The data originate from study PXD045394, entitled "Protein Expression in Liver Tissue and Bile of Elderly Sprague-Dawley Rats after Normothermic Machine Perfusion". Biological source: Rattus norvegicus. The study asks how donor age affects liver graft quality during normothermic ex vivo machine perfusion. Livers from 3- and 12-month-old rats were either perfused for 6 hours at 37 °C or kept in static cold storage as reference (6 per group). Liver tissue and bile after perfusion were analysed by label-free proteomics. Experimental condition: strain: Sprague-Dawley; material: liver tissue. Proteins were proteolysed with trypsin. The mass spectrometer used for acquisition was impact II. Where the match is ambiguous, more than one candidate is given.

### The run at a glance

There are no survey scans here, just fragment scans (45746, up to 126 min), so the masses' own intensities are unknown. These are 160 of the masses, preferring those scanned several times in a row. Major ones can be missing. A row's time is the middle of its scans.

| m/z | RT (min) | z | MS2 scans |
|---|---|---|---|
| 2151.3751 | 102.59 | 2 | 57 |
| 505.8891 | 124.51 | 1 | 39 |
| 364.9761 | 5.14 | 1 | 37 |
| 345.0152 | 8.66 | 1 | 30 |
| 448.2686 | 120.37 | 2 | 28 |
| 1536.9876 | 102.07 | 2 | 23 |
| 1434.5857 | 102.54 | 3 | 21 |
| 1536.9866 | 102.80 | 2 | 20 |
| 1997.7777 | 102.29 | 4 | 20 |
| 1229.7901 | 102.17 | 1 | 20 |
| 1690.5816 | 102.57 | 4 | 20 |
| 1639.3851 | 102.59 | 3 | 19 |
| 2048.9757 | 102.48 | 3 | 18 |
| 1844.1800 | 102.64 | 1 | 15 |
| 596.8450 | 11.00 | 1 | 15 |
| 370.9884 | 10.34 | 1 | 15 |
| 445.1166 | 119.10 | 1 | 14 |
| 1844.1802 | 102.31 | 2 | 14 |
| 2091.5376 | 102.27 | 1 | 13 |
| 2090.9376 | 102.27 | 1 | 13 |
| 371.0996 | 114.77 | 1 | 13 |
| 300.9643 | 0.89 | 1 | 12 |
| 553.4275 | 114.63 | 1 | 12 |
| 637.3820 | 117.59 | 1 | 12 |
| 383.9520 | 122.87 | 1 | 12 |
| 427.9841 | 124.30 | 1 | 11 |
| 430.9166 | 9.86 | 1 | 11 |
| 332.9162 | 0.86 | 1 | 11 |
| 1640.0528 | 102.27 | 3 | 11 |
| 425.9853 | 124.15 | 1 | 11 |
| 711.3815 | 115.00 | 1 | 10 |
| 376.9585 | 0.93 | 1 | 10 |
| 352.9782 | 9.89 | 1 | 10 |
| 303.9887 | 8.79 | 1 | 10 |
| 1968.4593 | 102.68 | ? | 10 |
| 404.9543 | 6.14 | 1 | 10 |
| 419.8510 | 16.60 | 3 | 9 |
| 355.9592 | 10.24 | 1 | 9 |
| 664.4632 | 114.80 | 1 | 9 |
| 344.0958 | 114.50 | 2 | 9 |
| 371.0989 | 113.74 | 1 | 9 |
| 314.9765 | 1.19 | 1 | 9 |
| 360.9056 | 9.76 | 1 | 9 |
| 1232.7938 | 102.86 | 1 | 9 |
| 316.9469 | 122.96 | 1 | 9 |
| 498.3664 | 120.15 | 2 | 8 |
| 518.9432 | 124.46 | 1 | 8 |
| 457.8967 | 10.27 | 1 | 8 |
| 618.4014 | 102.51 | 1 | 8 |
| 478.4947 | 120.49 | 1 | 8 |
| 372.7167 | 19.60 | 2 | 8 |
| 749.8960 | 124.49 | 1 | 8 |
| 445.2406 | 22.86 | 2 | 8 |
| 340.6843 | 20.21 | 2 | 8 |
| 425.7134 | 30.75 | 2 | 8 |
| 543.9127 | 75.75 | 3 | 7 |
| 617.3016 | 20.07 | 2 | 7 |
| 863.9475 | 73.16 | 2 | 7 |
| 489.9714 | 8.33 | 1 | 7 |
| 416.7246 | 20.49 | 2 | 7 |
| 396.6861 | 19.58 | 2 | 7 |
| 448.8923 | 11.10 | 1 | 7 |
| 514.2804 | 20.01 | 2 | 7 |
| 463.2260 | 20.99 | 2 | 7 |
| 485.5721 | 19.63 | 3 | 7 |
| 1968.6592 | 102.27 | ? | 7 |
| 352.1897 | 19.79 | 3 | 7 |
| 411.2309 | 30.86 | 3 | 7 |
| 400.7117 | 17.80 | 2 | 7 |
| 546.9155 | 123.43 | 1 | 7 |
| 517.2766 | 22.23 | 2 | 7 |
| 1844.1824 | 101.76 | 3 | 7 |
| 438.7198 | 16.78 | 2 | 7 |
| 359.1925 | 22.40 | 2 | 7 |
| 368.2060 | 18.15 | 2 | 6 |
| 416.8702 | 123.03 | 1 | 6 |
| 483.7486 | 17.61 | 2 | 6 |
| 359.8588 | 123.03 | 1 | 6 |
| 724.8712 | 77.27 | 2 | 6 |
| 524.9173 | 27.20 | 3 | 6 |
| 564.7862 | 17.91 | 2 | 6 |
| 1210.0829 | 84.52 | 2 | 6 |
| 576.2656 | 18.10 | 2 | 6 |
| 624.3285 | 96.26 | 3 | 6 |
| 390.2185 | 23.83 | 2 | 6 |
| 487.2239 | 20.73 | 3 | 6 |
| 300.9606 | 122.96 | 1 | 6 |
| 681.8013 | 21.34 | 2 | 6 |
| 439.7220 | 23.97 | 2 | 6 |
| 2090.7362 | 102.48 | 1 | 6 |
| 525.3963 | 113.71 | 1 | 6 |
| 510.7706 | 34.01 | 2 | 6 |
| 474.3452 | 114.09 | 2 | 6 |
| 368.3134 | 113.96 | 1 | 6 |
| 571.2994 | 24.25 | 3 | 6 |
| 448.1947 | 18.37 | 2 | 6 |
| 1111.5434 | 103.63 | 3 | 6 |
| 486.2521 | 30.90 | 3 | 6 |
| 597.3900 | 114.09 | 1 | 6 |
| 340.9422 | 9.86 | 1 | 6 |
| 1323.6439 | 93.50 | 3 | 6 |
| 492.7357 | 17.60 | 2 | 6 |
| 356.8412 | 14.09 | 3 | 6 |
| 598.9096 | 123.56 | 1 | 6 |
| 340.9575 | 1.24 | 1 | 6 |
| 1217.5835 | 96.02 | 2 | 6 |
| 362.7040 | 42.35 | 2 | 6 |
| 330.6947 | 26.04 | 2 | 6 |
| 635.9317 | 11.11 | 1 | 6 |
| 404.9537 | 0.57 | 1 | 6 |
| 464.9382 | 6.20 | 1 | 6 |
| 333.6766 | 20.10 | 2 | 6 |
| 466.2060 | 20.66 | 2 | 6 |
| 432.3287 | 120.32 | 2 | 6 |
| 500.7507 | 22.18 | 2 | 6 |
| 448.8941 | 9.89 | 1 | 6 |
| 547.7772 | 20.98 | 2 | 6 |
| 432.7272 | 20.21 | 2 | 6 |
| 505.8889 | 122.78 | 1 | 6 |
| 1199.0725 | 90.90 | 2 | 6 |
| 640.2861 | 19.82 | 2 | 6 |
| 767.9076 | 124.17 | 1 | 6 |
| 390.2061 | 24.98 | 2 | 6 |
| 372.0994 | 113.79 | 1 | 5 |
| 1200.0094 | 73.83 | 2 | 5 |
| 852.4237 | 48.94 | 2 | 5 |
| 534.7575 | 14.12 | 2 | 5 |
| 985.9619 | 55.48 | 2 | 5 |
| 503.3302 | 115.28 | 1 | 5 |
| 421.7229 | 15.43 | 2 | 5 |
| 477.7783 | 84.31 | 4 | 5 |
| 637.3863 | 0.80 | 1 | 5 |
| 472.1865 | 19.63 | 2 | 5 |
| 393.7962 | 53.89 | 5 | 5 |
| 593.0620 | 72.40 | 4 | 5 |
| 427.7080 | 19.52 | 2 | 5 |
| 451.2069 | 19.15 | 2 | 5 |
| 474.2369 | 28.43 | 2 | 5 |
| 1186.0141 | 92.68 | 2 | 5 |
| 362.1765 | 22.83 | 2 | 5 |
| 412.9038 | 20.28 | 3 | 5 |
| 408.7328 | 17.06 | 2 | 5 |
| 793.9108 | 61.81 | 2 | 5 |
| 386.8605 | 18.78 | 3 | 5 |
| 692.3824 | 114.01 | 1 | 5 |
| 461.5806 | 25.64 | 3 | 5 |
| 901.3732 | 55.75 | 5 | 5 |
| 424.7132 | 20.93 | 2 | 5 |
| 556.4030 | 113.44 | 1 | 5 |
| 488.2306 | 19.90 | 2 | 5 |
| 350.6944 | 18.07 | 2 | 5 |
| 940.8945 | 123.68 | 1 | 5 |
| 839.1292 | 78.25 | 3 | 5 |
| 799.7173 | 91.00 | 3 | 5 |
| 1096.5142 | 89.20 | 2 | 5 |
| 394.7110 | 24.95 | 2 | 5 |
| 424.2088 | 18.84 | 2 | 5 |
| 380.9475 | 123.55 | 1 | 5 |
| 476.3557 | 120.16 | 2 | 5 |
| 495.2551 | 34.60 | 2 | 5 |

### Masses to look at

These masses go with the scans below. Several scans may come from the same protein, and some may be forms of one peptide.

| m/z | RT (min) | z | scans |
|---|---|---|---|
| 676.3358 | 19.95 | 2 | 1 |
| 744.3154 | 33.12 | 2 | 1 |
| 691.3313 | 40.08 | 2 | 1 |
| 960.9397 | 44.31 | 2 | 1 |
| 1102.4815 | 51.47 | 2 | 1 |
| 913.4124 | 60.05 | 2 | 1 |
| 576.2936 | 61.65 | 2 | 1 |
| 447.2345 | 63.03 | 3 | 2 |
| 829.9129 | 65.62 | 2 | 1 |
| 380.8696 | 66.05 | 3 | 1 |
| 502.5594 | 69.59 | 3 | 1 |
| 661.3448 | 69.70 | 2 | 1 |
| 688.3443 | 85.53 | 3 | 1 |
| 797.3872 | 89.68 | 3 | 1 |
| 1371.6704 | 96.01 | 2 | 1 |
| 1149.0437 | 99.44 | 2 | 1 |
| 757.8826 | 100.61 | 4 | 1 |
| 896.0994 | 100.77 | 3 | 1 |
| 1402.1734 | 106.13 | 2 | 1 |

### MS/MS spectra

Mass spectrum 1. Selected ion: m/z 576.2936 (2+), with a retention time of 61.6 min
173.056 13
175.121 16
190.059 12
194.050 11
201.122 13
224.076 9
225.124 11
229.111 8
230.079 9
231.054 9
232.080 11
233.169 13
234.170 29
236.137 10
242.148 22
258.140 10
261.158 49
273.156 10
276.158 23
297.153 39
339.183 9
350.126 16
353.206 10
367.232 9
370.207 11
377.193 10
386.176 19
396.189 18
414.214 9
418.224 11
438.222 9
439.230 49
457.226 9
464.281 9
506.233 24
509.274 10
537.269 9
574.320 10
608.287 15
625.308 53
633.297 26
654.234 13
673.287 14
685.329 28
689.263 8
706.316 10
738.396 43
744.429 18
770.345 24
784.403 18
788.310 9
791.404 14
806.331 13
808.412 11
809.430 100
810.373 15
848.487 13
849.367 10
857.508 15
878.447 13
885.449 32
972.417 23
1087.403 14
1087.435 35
Ions assigned:
  175.121 y1 +R
  439.230 y3 +YT
  625.308 y4 +W
  738.396 y5 +L
  809.430 y6 +A
  173.056 b2 +GD
  230.079 b3 +G
  608.287 y4-NH3
  396.189 b5-H2O
  509.274 b6-H2O
Likeliest peptide: GDGIALWYTR (prob. 99%)
Source protein: Lman2 protein (Lman2, B0BNG3)

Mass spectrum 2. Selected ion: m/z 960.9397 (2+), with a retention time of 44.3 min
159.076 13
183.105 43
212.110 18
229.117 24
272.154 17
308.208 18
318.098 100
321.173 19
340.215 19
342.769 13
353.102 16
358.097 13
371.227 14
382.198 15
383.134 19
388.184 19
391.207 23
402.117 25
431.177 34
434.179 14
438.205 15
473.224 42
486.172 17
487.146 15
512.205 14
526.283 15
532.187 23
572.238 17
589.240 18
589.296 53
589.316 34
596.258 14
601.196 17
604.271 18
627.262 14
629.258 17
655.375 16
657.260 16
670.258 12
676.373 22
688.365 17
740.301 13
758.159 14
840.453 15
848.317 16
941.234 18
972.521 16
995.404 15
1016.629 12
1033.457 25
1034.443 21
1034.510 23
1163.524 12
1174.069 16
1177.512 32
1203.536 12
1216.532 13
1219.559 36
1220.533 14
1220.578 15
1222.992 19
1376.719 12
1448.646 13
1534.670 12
Ions assigned:
  589.296 y6
  688.365 y7 +V
  1219.559 y12
  1534.670 y15 +SDI
  159.076 b2 +SA
  272.154 b3 +I
  589.240 b6 +DSD
Likeliest peptide: SAIDSDIGETEDVQAGGTR (prob. 90%)
Source protein: ATP-binding cassette, subfamily A (ABC1), member 8a (Abca8a, D3ZCF8)

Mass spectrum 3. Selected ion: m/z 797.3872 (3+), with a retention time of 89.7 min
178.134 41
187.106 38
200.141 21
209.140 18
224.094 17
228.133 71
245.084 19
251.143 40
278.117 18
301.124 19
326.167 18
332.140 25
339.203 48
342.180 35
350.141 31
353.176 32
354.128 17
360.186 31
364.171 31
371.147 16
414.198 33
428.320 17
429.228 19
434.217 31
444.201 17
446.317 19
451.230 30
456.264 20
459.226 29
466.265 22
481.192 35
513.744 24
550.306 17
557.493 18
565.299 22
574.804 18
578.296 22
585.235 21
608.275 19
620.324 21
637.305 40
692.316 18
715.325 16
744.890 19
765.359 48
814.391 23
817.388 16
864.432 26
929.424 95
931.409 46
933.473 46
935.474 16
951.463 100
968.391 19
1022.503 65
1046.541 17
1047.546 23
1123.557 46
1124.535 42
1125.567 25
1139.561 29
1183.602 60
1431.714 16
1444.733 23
Ions assigned:
  451.230 y3 +FER
  637.305 y4 +W
  765.359 y5 +Q
  864.432 y6 +V
  951.463 y7 +S
  1022.503 y8 +A
  1123.557 y9 +T
  342.180 b6 2+
  814.391 b7 +M
  929.424 b8 +D
  513.744 b9 2+ +P
  1139.561 b10 +L
  933.473 y7-H2O
  1444.733 y12-NH3
  339.203 PLQ internal
Likeliest peptide: HLMSLTMDPLQTASVQWFER (prob. 99%)
Source protein: Adenylosuccinate lyase (Adsl, A6HSY1)

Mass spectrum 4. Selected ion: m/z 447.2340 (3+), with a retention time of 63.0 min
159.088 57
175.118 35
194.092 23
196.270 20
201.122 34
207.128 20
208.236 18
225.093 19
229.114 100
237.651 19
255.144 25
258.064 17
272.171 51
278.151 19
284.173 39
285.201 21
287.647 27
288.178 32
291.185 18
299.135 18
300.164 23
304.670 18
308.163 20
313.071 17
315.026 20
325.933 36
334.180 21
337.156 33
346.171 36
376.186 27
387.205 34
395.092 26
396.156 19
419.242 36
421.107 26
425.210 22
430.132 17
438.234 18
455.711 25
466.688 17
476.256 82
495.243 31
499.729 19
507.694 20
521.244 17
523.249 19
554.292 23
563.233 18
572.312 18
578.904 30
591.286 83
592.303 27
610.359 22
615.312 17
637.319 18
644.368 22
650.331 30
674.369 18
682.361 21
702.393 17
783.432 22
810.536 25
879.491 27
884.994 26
Ions assigned:
  175.118 y1 +R
  272.171 y2 +P
  419.242 y3 +F
  476.256 y4 +G
  591.286 y5 +D
  337.156 b3 +AQH
  523.249 b4 +W
  255.144 y2-NH3
  495.243 a4
Likeliest peptide: AQHWLLDGFPR (prob. 99%)
Source protein: Adenylate kinase 4, mitochondrial (Ak4, Q9WUS0)

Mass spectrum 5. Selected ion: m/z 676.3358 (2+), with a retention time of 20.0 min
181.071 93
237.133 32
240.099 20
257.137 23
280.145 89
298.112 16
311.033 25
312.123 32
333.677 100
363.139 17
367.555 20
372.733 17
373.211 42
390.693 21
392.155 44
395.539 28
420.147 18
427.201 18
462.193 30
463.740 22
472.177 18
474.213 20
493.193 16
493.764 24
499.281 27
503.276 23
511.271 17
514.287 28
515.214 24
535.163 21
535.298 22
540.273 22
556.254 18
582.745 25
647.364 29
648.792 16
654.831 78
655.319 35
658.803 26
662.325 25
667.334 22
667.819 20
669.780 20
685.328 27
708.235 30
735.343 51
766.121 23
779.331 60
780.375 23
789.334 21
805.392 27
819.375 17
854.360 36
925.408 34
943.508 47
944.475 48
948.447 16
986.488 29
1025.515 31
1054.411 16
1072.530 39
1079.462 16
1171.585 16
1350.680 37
Ions assigned: none made
Likeliest peptide: not identified

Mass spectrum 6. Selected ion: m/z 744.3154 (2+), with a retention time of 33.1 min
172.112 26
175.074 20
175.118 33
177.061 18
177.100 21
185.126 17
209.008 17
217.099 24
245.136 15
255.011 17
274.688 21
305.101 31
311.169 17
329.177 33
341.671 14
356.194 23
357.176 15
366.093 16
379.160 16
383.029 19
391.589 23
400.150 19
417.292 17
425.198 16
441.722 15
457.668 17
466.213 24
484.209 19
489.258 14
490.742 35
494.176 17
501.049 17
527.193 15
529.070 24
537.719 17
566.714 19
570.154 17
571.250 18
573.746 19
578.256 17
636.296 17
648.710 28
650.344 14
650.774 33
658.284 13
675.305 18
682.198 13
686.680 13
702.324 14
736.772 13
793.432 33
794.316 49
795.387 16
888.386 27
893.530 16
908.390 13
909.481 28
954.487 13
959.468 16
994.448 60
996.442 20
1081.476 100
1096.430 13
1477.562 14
Ions assigned:
  175.118 y1 +R
  794.316 y7
  994.448 y9 +SL
  1081.476 y10 +S
  175.074 a2
Likeliest peptide: DSGFSSLNDSSSER (prob. 90%)
Source protein: Mitogen-activated protein kinase kinase kinase 20 (Map3k20, D4AE17)

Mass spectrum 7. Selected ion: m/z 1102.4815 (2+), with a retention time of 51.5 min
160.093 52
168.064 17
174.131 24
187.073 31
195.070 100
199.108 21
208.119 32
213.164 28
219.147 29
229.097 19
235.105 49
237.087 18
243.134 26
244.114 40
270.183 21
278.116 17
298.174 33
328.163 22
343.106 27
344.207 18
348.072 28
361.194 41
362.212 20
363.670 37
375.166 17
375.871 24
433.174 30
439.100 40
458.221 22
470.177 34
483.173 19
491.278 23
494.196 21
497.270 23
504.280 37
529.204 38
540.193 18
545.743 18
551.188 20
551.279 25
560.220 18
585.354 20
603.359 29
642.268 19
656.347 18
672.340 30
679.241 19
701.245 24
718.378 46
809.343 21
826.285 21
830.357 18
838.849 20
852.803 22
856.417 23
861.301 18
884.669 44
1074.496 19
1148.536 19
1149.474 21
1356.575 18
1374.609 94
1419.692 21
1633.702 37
Ions assigned:
  504.280 y4
  718.378 y6 +DV
  1374.609 y12
  361.194 b3 +VFN
  219.147 a2
Likeliest peptide: VFNNPEEPEGEDEDVSLER (prob. 60%)
Source protein: ATP-binding cassette, subfamily A (ABC1), member 8a (Abca8a, D3ZCF8), if the peptide is right

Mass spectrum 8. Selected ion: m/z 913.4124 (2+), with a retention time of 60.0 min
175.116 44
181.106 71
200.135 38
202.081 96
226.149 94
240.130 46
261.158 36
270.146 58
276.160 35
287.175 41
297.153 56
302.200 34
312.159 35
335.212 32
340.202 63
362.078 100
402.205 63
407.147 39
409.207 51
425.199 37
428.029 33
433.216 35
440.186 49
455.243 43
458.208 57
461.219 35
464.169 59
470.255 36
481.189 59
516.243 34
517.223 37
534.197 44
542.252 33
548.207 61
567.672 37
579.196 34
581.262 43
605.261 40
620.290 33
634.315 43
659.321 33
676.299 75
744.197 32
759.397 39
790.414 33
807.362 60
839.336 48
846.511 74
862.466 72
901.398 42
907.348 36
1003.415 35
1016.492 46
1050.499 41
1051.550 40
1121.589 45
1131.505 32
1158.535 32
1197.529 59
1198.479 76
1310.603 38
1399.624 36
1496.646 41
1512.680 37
Ions assigned:
  276.160 y2 +EK
  807.362 y7
  1197.529 y10 +DFQ
  1310.603 y11 +I
  202.081 b2 +SN
  402.205 b4 +LS
  516.243 b5 +N
  517.223 y4-NH3
  297.153 b3-H2O
  287.175 a3
Likeliest peptide: SNLSNIDFQMAAEEEK (prob. 90%)
Source protein: Adenylosuccinate lyase (Adsl, A6HSY1)

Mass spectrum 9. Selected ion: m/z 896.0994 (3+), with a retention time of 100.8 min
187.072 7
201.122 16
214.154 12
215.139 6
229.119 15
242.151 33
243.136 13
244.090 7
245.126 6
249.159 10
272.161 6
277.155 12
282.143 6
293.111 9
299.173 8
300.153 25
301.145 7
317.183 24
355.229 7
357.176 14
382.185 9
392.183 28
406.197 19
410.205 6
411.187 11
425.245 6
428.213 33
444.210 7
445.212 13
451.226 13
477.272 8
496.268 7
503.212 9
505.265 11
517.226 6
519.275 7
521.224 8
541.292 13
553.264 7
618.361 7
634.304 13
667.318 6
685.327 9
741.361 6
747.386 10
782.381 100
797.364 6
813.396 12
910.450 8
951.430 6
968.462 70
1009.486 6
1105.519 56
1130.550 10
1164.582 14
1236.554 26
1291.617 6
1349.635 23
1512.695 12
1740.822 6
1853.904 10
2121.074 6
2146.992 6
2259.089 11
Ions assigned:
  451.226 y3 +FER
  685.327 y5 +YA
  782.381 y6 +P
  968.462 y7 +W
  1105.519 y8 +H
  553.264 y8 2+
  1236.554 y9 +M
  1349.635 y10 +L
  1512.695 y11 +Y
  813.396 y12 2+ +L
  1740.822 y13 +D
  1853.904 y14 +L
  2259.089 y17 +LEY
  187.072 b2 +AD
  300.153 b3 +L
  428.213 b4 +Q
  541.292 b5 +L
  667.318 y5-H2O
  951.430 y7-NH3
  282.143 b3-H2O
  410.205 b4-H2O
  411.187 b4-NH3
  2146.992 b17-H2O
  272.161 a3
  201.122 DL-CO internal
  214.154 LQ-CO internal
  229.119 DL internal
  242.151 LQ internal
  249.159 YL-CO internal
  277.155 YL internal
  293.111 EY internal
  357.176 DLQ internal
  392.183 YLD internal
  406.197 LEY internal
  505.265 YLDL internal
  521.224 EYLD internal
Likeliest peptide: ADLQLEYLDLYLMHWPYAFER (prob. 99%)
Source protein: Aldo-keto reductase family 1 member A1 (Akr1a1, P51635)

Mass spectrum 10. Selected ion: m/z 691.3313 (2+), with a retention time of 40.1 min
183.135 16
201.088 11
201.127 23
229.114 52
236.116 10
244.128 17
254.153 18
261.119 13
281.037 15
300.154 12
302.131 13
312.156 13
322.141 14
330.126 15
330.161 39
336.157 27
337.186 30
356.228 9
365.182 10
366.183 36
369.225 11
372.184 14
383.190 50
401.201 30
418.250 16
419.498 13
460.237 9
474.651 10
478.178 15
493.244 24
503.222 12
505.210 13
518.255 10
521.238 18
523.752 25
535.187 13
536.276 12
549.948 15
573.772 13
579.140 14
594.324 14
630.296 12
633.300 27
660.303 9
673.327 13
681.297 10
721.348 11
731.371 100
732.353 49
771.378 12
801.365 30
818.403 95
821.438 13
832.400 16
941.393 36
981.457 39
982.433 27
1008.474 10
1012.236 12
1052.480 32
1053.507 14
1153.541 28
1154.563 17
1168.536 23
Ions assigned:
  521.238 y5
  731.371 y7 +PL
  366.183 y7 2+
  818.403 y8 +S
  981.457 y9 +Y
  1052.480 y10 +A
  1153.541 y11 +T
  229.114 b2 +EV
  330.161 b3 +T
  401.201 b4 +A
  503.222 y5-H2O
  801.365 y8-NH3
  312.156 b3-H2O
  383.190 b4-H2O
  633.300 b6-H2O
  201.127 a2
Likeliest peptide: EVTAYSPLGSSDR (prob. 99%)
Source protein: Aldo-keto reductase family 1 member A1 (Akr1a1, P51635)

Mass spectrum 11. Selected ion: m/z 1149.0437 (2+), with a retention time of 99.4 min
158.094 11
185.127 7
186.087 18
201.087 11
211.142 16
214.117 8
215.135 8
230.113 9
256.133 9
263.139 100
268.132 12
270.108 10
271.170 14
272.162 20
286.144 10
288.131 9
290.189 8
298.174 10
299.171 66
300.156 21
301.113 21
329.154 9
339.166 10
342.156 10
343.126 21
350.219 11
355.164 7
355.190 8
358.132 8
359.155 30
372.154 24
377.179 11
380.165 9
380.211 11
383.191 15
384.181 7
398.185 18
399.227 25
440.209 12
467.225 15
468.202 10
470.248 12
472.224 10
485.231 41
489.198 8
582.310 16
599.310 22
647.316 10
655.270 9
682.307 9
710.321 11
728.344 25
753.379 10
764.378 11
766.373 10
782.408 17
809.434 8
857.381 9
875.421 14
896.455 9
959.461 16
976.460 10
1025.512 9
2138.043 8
Ions assigned:
  263.139 y2 +PF
  377.179 y3 +N
  186.087 b2 +NA
  299.171 b3 +I
  485.231 b5 +GE
  782.408 b8 +PTV
  339.166 b4-NH3
  467.225 b5-H2O
  468.202 b5-NH3
  158.094 a2
  298.174 PTV internal
  300.156 IGE internal
  399.227 PSTL internal
Likeliest peptide: NAIGEPTVPSTLAEEFTYNPF (prob. 90%)
Source protein: Hydroxyacylglutathione hydrolase, mitochondrial (Hagh, O35952)

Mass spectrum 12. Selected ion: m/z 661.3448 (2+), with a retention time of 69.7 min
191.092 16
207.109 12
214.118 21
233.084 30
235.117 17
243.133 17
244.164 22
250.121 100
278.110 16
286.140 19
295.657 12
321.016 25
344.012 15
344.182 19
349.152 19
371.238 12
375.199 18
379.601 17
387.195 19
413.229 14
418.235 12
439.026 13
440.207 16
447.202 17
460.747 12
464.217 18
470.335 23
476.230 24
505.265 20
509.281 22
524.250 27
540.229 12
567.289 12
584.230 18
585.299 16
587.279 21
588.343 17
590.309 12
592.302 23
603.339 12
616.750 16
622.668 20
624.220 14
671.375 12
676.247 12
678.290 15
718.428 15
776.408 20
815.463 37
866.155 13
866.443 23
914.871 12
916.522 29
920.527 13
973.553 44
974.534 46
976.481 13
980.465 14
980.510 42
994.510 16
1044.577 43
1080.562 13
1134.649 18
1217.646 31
Ions assigned:
  476.230 y3 +WDR
  815.463 y6 +LII
  916.522 y7 +T
  973.553 y8 +G
  1044.577 y9 +A
  278.110 b2 +NY
  349.152 b3 +A
  250.121 a2
Likeliest peptide: NYAGTLIIWDR (prob. 99%)
Source protein: Alkylglycerol monooxygenase (Agmo, A0JPQ8)

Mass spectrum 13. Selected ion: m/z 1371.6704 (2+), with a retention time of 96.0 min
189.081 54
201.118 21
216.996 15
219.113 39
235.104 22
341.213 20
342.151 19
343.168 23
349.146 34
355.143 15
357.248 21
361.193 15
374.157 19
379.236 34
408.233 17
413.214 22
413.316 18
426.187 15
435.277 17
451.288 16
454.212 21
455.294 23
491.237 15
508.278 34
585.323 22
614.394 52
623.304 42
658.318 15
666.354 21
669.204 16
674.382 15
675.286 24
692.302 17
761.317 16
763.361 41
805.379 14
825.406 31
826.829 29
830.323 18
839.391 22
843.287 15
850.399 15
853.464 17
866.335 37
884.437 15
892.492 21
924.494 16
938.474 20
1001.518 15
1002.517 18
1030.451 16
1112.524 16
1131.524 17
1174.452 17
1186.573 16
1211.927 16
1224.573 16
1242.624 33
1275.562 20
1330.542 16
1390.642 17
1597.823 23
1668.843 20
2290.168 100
Ions assigned:
  361.193 y2 +WR
  1001.518 y8
  1242.624 y11 +SGP
  2290.168 y22
  219.113 b2 +FA
  585.323 y4-H2O
  1002.517 y8 M+1
Likeliest peptide: FAYAPPALEDAPSVASGPPPFGLEWR (prob. 60%)
Source protein: TAP binding protein (Tapbp, A0ABK0LGP5), if the peptide is right

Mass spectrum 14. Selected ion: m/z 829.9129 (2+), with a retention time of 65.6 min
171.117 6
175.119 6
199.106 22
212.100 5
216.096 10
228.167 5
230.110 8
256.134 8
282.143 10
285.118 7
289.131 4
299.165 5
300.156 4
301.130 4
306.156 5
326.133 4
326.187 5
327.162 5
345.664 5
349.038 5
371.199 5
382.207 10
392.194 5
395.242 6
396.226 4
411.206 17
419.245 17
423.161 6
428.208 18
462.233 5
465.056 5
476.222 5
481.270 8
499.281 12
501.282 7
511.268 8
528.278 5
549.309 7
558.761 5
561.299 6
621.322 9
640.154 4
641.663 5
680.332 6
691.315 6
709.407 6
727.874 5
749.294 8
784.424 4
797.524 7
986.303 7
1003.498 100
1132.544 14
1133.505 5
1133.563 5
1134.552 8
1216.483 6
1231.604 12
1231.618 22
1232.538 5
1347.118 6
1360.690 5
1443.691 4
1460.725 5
Ions assigned:
  175.119 y1 +R
  306.156 y2 +M
  419.245 y3 +I
  1003.498 y8
  1132.544 y9 +E
  1231.618 y10 +V
  680.332 y11 2+ +Q
  1460.725 y12 +T
  199.106 b2 +TP
  300.156 b3 +T
  428.208 b4 +Q
  289.131 y2-NH3
  1443.691 y12-NH3
  282.143 b3-H2O
Likeliest peptide: TPTQVEPLNMEIMR (prob. 99%)
Source protein: ATP-binding cassette, subfamily A (ABC1), member 8a (Abca8a, D3ZCF8)

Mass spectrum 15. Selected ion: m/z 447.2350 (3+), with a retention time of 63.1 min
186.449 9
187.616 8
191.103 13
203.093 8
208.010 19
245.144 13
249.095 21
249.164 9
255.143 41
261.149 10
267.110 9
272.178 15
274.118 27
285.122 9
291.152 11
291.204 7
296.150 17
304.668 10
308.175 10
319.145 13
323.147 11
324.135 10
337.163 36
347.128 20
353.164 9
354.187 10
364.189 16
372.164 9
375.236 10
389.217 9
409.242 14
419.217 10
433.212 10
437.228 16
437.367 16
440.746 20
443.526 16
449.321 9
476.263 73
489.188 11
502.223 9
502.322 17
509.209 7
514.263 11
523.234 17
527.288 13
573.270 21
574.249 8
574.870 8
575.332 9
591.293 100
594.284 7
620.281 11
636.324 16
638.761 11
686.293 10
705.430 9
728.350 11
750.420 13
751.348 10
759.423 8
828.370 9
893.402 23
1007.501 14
The same precursor as scan 4 and at about the same time. Shared peaks include scan 4's b3, y4 and y5.
Ions assigned:
  476.263 y4
  591.293 y5 +D
  296.150 y5 2+
  337.163 b3 +AQH
  523.234 b4 +W
  636.324 b5 +L
  255.143 y2-NH3
  573.270 y5-H2O
  319.145 b3-H2O
  433.212 LDGF internal
  437.228 HWL internal
Likeliest peptide: AQHWLLDGFPR (prob. 99%)
Source protein: Adenylate kinase 4, mitochondrial (Ak4, Q9WUS0)

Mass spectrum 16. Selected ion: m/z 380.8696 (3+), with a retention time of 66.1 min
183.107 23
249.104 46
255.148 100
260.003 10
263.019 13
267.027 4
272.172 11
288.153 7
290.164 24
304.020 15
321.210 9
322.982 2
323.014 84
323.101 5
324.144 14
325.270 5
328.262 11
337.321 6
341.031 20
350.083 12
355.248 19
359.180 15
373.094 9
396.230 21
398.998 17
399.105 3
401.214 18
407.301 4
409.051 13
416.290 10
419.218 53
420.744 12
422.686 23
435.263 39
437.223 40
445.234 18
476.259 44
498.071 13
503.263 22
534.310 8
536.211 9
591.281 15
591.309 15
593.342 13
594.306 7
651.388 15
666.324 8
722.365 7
Compared with scan 4, the neutral mass is about 199.09 Da lighter. Shared peaks include that scan's y2, y4 and y5.
Ions assigned:
  272.172 y2 +PR
  476.259 y4 +GF
  591.281 y5 +D
  324.144 b2 +HW
  437.223 b3 +L
  722.365 b6 +LDG
  255.148 y2-NH3
  419.218 b3-H2O
Likeliest peptide: HWLLDGFPR (prob. 99%)
Source protein: Adenylate kinase 4, mitochondrial (Ak4, Q9WUS0)

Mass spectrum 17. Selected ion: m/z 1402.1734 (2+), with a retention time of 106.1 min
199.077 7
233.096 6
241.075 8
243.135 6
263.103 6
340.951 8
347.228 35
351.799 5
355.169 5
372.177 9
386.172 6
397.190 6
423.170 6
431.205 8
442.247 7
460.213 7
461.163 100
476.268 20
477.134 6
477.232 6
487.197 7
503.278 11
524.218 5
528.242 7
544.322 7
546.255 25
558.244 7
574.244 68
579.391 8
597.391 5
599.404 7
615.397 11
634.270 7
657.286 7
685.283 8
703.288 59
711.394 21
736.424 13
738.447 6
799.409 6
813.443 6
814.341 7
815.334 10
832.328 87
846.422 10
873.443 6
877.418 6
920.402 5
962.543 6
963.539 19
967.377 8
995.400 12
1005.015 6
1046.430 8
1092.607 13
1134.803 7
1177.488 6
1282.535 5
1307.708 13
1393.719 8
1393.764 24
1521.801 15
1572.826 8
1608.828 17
Ions assigned:
  347.228 y3 +LSK
  476.268 y4 +E
  736.424 y6 +FL
  963.539 y8 +QV
  1092.607 y9 +E
  1393.764 y12 +STL
  1521.801 y13 +Q
  1608.828 y14 +S
  461.163 b4
  574.244 b5 +L
  703.288 b6 +E
  832.328 b7 +E
  995.400 b8 +Y
  1282.535 b11 +SLS
  685.283 b6-H2O
  1177.488 b10-H2O
  546.255 a5
  487.197 DLEE internal
Likeliest peptide: (pyro)-QSFDLEEYSLSQSTLEQVFLELSK (prob. 99%)
Source protein: ATP-binding cassette, subfamily A (ABC1), member 8a (Abca8a, D3ZCF8)

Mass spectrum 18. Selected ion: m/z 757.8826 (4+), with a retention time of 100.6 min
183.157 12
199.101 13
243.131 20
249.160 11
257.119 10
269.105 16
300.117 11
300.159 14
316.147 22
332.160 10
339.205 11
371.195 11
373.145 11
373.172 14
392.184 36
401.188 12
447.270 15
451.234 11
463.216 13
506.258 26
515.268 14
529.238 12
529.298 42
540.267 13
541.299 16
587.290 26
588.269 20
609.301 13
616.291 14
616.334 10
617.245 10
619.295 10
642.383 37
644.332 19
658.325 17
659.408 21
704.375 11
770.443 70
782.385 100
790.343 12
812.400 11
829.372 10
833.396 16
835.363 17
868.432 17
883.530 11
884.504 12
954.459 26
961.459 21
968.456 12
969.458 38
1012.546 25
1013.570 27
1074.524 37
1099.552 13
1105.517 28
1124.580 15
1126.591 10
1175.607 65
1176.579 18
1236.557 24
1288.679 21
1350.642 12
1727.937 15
Relative to scan 9, the neutral mass is about 342.22 Da heavier. Shared peaks include scan 9's y3, y6, y7, y8 and y9. Moved by the same mass: scan 9's b2 to 529.298 (b5 here), b3 to 642.383 (b6 here), b4 to 770.443 (b7 here), b5 to 883.530 (b8 here).
Ions assigned:
  451.234 y3 +FER
  782.385 y6 +PYA
  968.456 y7 +W
  1105.517 y8 +H
  1236.557 y9 +M
  529.298 b5
  642.383 b6 +L
  770.443 b7 +Q
  883.530 b8 +L
  332.160 PYA internal
  371.195 QLE internal
  392.184 YLD internal
Likeliest peptide: KTLADLQLEYLDLYLMHWPYAFER (prob. 90%)
Source protein: Aldo-keto reductase family 1 member A1 (Akr1a1, P51635)

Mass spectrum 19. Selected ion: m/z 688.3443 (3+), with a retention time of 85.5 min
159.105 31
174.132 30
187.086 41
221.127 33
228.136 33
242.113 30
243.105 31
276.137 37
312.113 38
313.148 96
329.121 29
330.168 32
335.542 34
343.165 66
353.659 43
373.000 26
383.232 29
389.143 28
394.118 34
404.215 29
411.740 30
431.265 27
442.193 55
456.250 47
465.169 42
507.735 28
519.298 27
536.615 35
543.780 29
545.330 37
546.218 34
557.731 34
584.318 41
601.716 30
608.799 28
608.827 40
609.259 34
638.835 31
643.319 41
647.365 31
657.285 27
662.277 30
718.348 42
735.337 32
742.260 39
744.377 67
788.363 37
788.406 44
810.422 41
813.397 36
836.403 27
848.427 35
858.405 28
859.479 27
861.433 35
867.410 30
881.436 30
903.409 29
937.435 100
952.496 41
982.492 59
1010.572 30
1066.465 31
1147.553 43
Ions assigned:
  810.422 y6
  881.436 y7 +A
  982.492 y8 +T
  608.799 y10 2+ +FS
  394.118 b3 +YDD
  465.169 b4 +A
  546.218 b5-H2O
Likeliest peptide: YDDAVGIIFSTAYSYHLK (prob. 60%)
Source protein: ATP-binding cassette, subfamily A (ABC1), member 8a (Abca8a, D3ZCF8), if the peptide is right

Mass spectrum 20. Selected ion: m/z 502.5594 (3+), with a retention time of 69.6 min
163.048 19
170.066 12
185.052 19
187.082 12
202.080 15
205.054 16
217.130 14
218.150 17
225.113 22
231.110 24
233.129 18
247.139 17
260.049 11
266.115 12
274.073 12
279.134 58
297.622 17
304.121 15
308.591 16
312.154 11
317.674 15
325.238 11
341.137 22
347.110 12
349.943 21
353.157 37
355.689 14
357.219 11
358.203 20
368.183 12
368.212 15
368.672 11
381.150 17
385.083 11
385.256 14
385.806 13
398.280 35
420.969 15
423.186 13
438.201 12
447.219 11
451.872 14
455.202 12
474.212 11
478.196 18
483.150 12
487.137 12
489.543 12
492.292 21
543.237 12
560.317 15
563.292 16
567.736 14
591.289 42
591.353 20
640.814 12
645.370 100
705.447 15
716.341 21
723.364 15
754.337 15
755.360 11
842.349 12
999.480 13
Ions assigned:
  279.134 y2 +PY
  381.150 b4
  478.196 b5 +P
  591.289 b6 +L
  754.337 b7 +Y
  368.672 b7-H2O 2+
  353.157 a4
  563.292 a6
Likeliest peptide: DAGHPLYPFNDPY (prob. 90%)
Source protein: Aldo-keto reductase family 1 member A1 (Akr1a1, P51635)

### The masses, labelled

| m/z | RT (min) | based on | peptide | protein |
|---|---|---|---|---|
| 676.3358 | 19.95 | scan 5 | unknown | - |
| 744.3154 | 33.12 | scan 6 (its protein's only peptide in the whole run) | DSGFSSLNDSSSER | Map3k20 (rests on one peptide) |
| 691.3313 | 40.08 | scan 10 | EVTAYSPLGSSDR | Akr1a1 |
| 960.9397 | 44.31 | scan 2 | SAIDSDIGETEDVQAGGTR | Abca8a |
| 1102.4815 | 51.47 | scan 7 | VFNNPEEPEGEDEDVSLER (uncertain) | Abca8a, if the peptide is right |
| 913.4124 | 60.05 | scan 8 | SNLSNIDFQMAAEEEK | Adsl |
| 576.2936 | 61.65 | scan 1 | GDGIALWYTR | Lman2 |
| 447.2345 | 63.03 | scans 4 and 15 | AQHWLLDGFPR | Ak4 |
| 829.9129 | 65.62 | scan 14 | TPTQVEPLNMEIMR | Abca8a |
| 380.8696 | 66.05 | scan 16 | HWLLDGFPR | Ak4 |
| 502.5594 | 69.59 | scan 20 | DAGHPLYPFNDPY | Akr1a1 |
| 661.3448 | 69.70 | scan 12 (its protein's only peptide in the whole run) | NYAGTLIIWDR | Agmo (rests on one peptide) |
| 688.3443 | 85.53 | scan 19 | YDDAVGIIFSTAYSYHLK (uncertain) | Abca8a, if the peptide is right |
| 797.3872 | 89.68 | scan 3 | HLMSLTMDPLQTASVQWFER | Adsl |
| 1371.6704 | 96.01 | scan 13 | FAYAPPALEDAPSVASGPPPFGLEWR (uncertain) | Tapbp, if the peptide is right |
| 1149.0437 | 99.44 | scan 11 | NAIGEPTVPSTLAEEFTYNPF | Hagh |
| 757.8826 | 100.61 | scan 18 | KTLADLQLEYLDLYLMHWPYAFER | Akr1a1 |
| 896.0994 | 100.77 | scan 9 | ADLQLEYLDLYLMHWPYAFER | Akr1a1 |
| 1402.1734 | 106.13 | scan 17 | (pyro)-QSFDLEEYSLSQSTLEQVFLELSK | Abca8a |

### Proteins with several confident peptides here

- Scans 2, 14 and 17: 3 peptides of ATP-binding cassette, subfamily A (ABC1), member 8a (Abca8a, D3ZCF8). These scans cover residues 798-816, 1524-1537 and 1576-1599 of its 1624 residues. Scans 7 and 19 may belong here too.
- Scans 3 and 8: 2 peptides of Adenylosuccinate lyase (Adsl, A6HSY1). These scans cover residues 67-82 and 310-329 of its 484 residues.
- Scans 4, 15 and 16: 2 peptides of Adenylate kinase 4, mitochondrial (Ak4, Q9WUS0). These scans cover residues 82-92 of its 223 residues.
- Scans 9, 10, 18 and 20: 4 peptides of Aldo-keto reductase family 1 member A1 (Akr1a1, P51635). These scans cover residues 97-120, 206-218 and 313-325 of its 325 residues.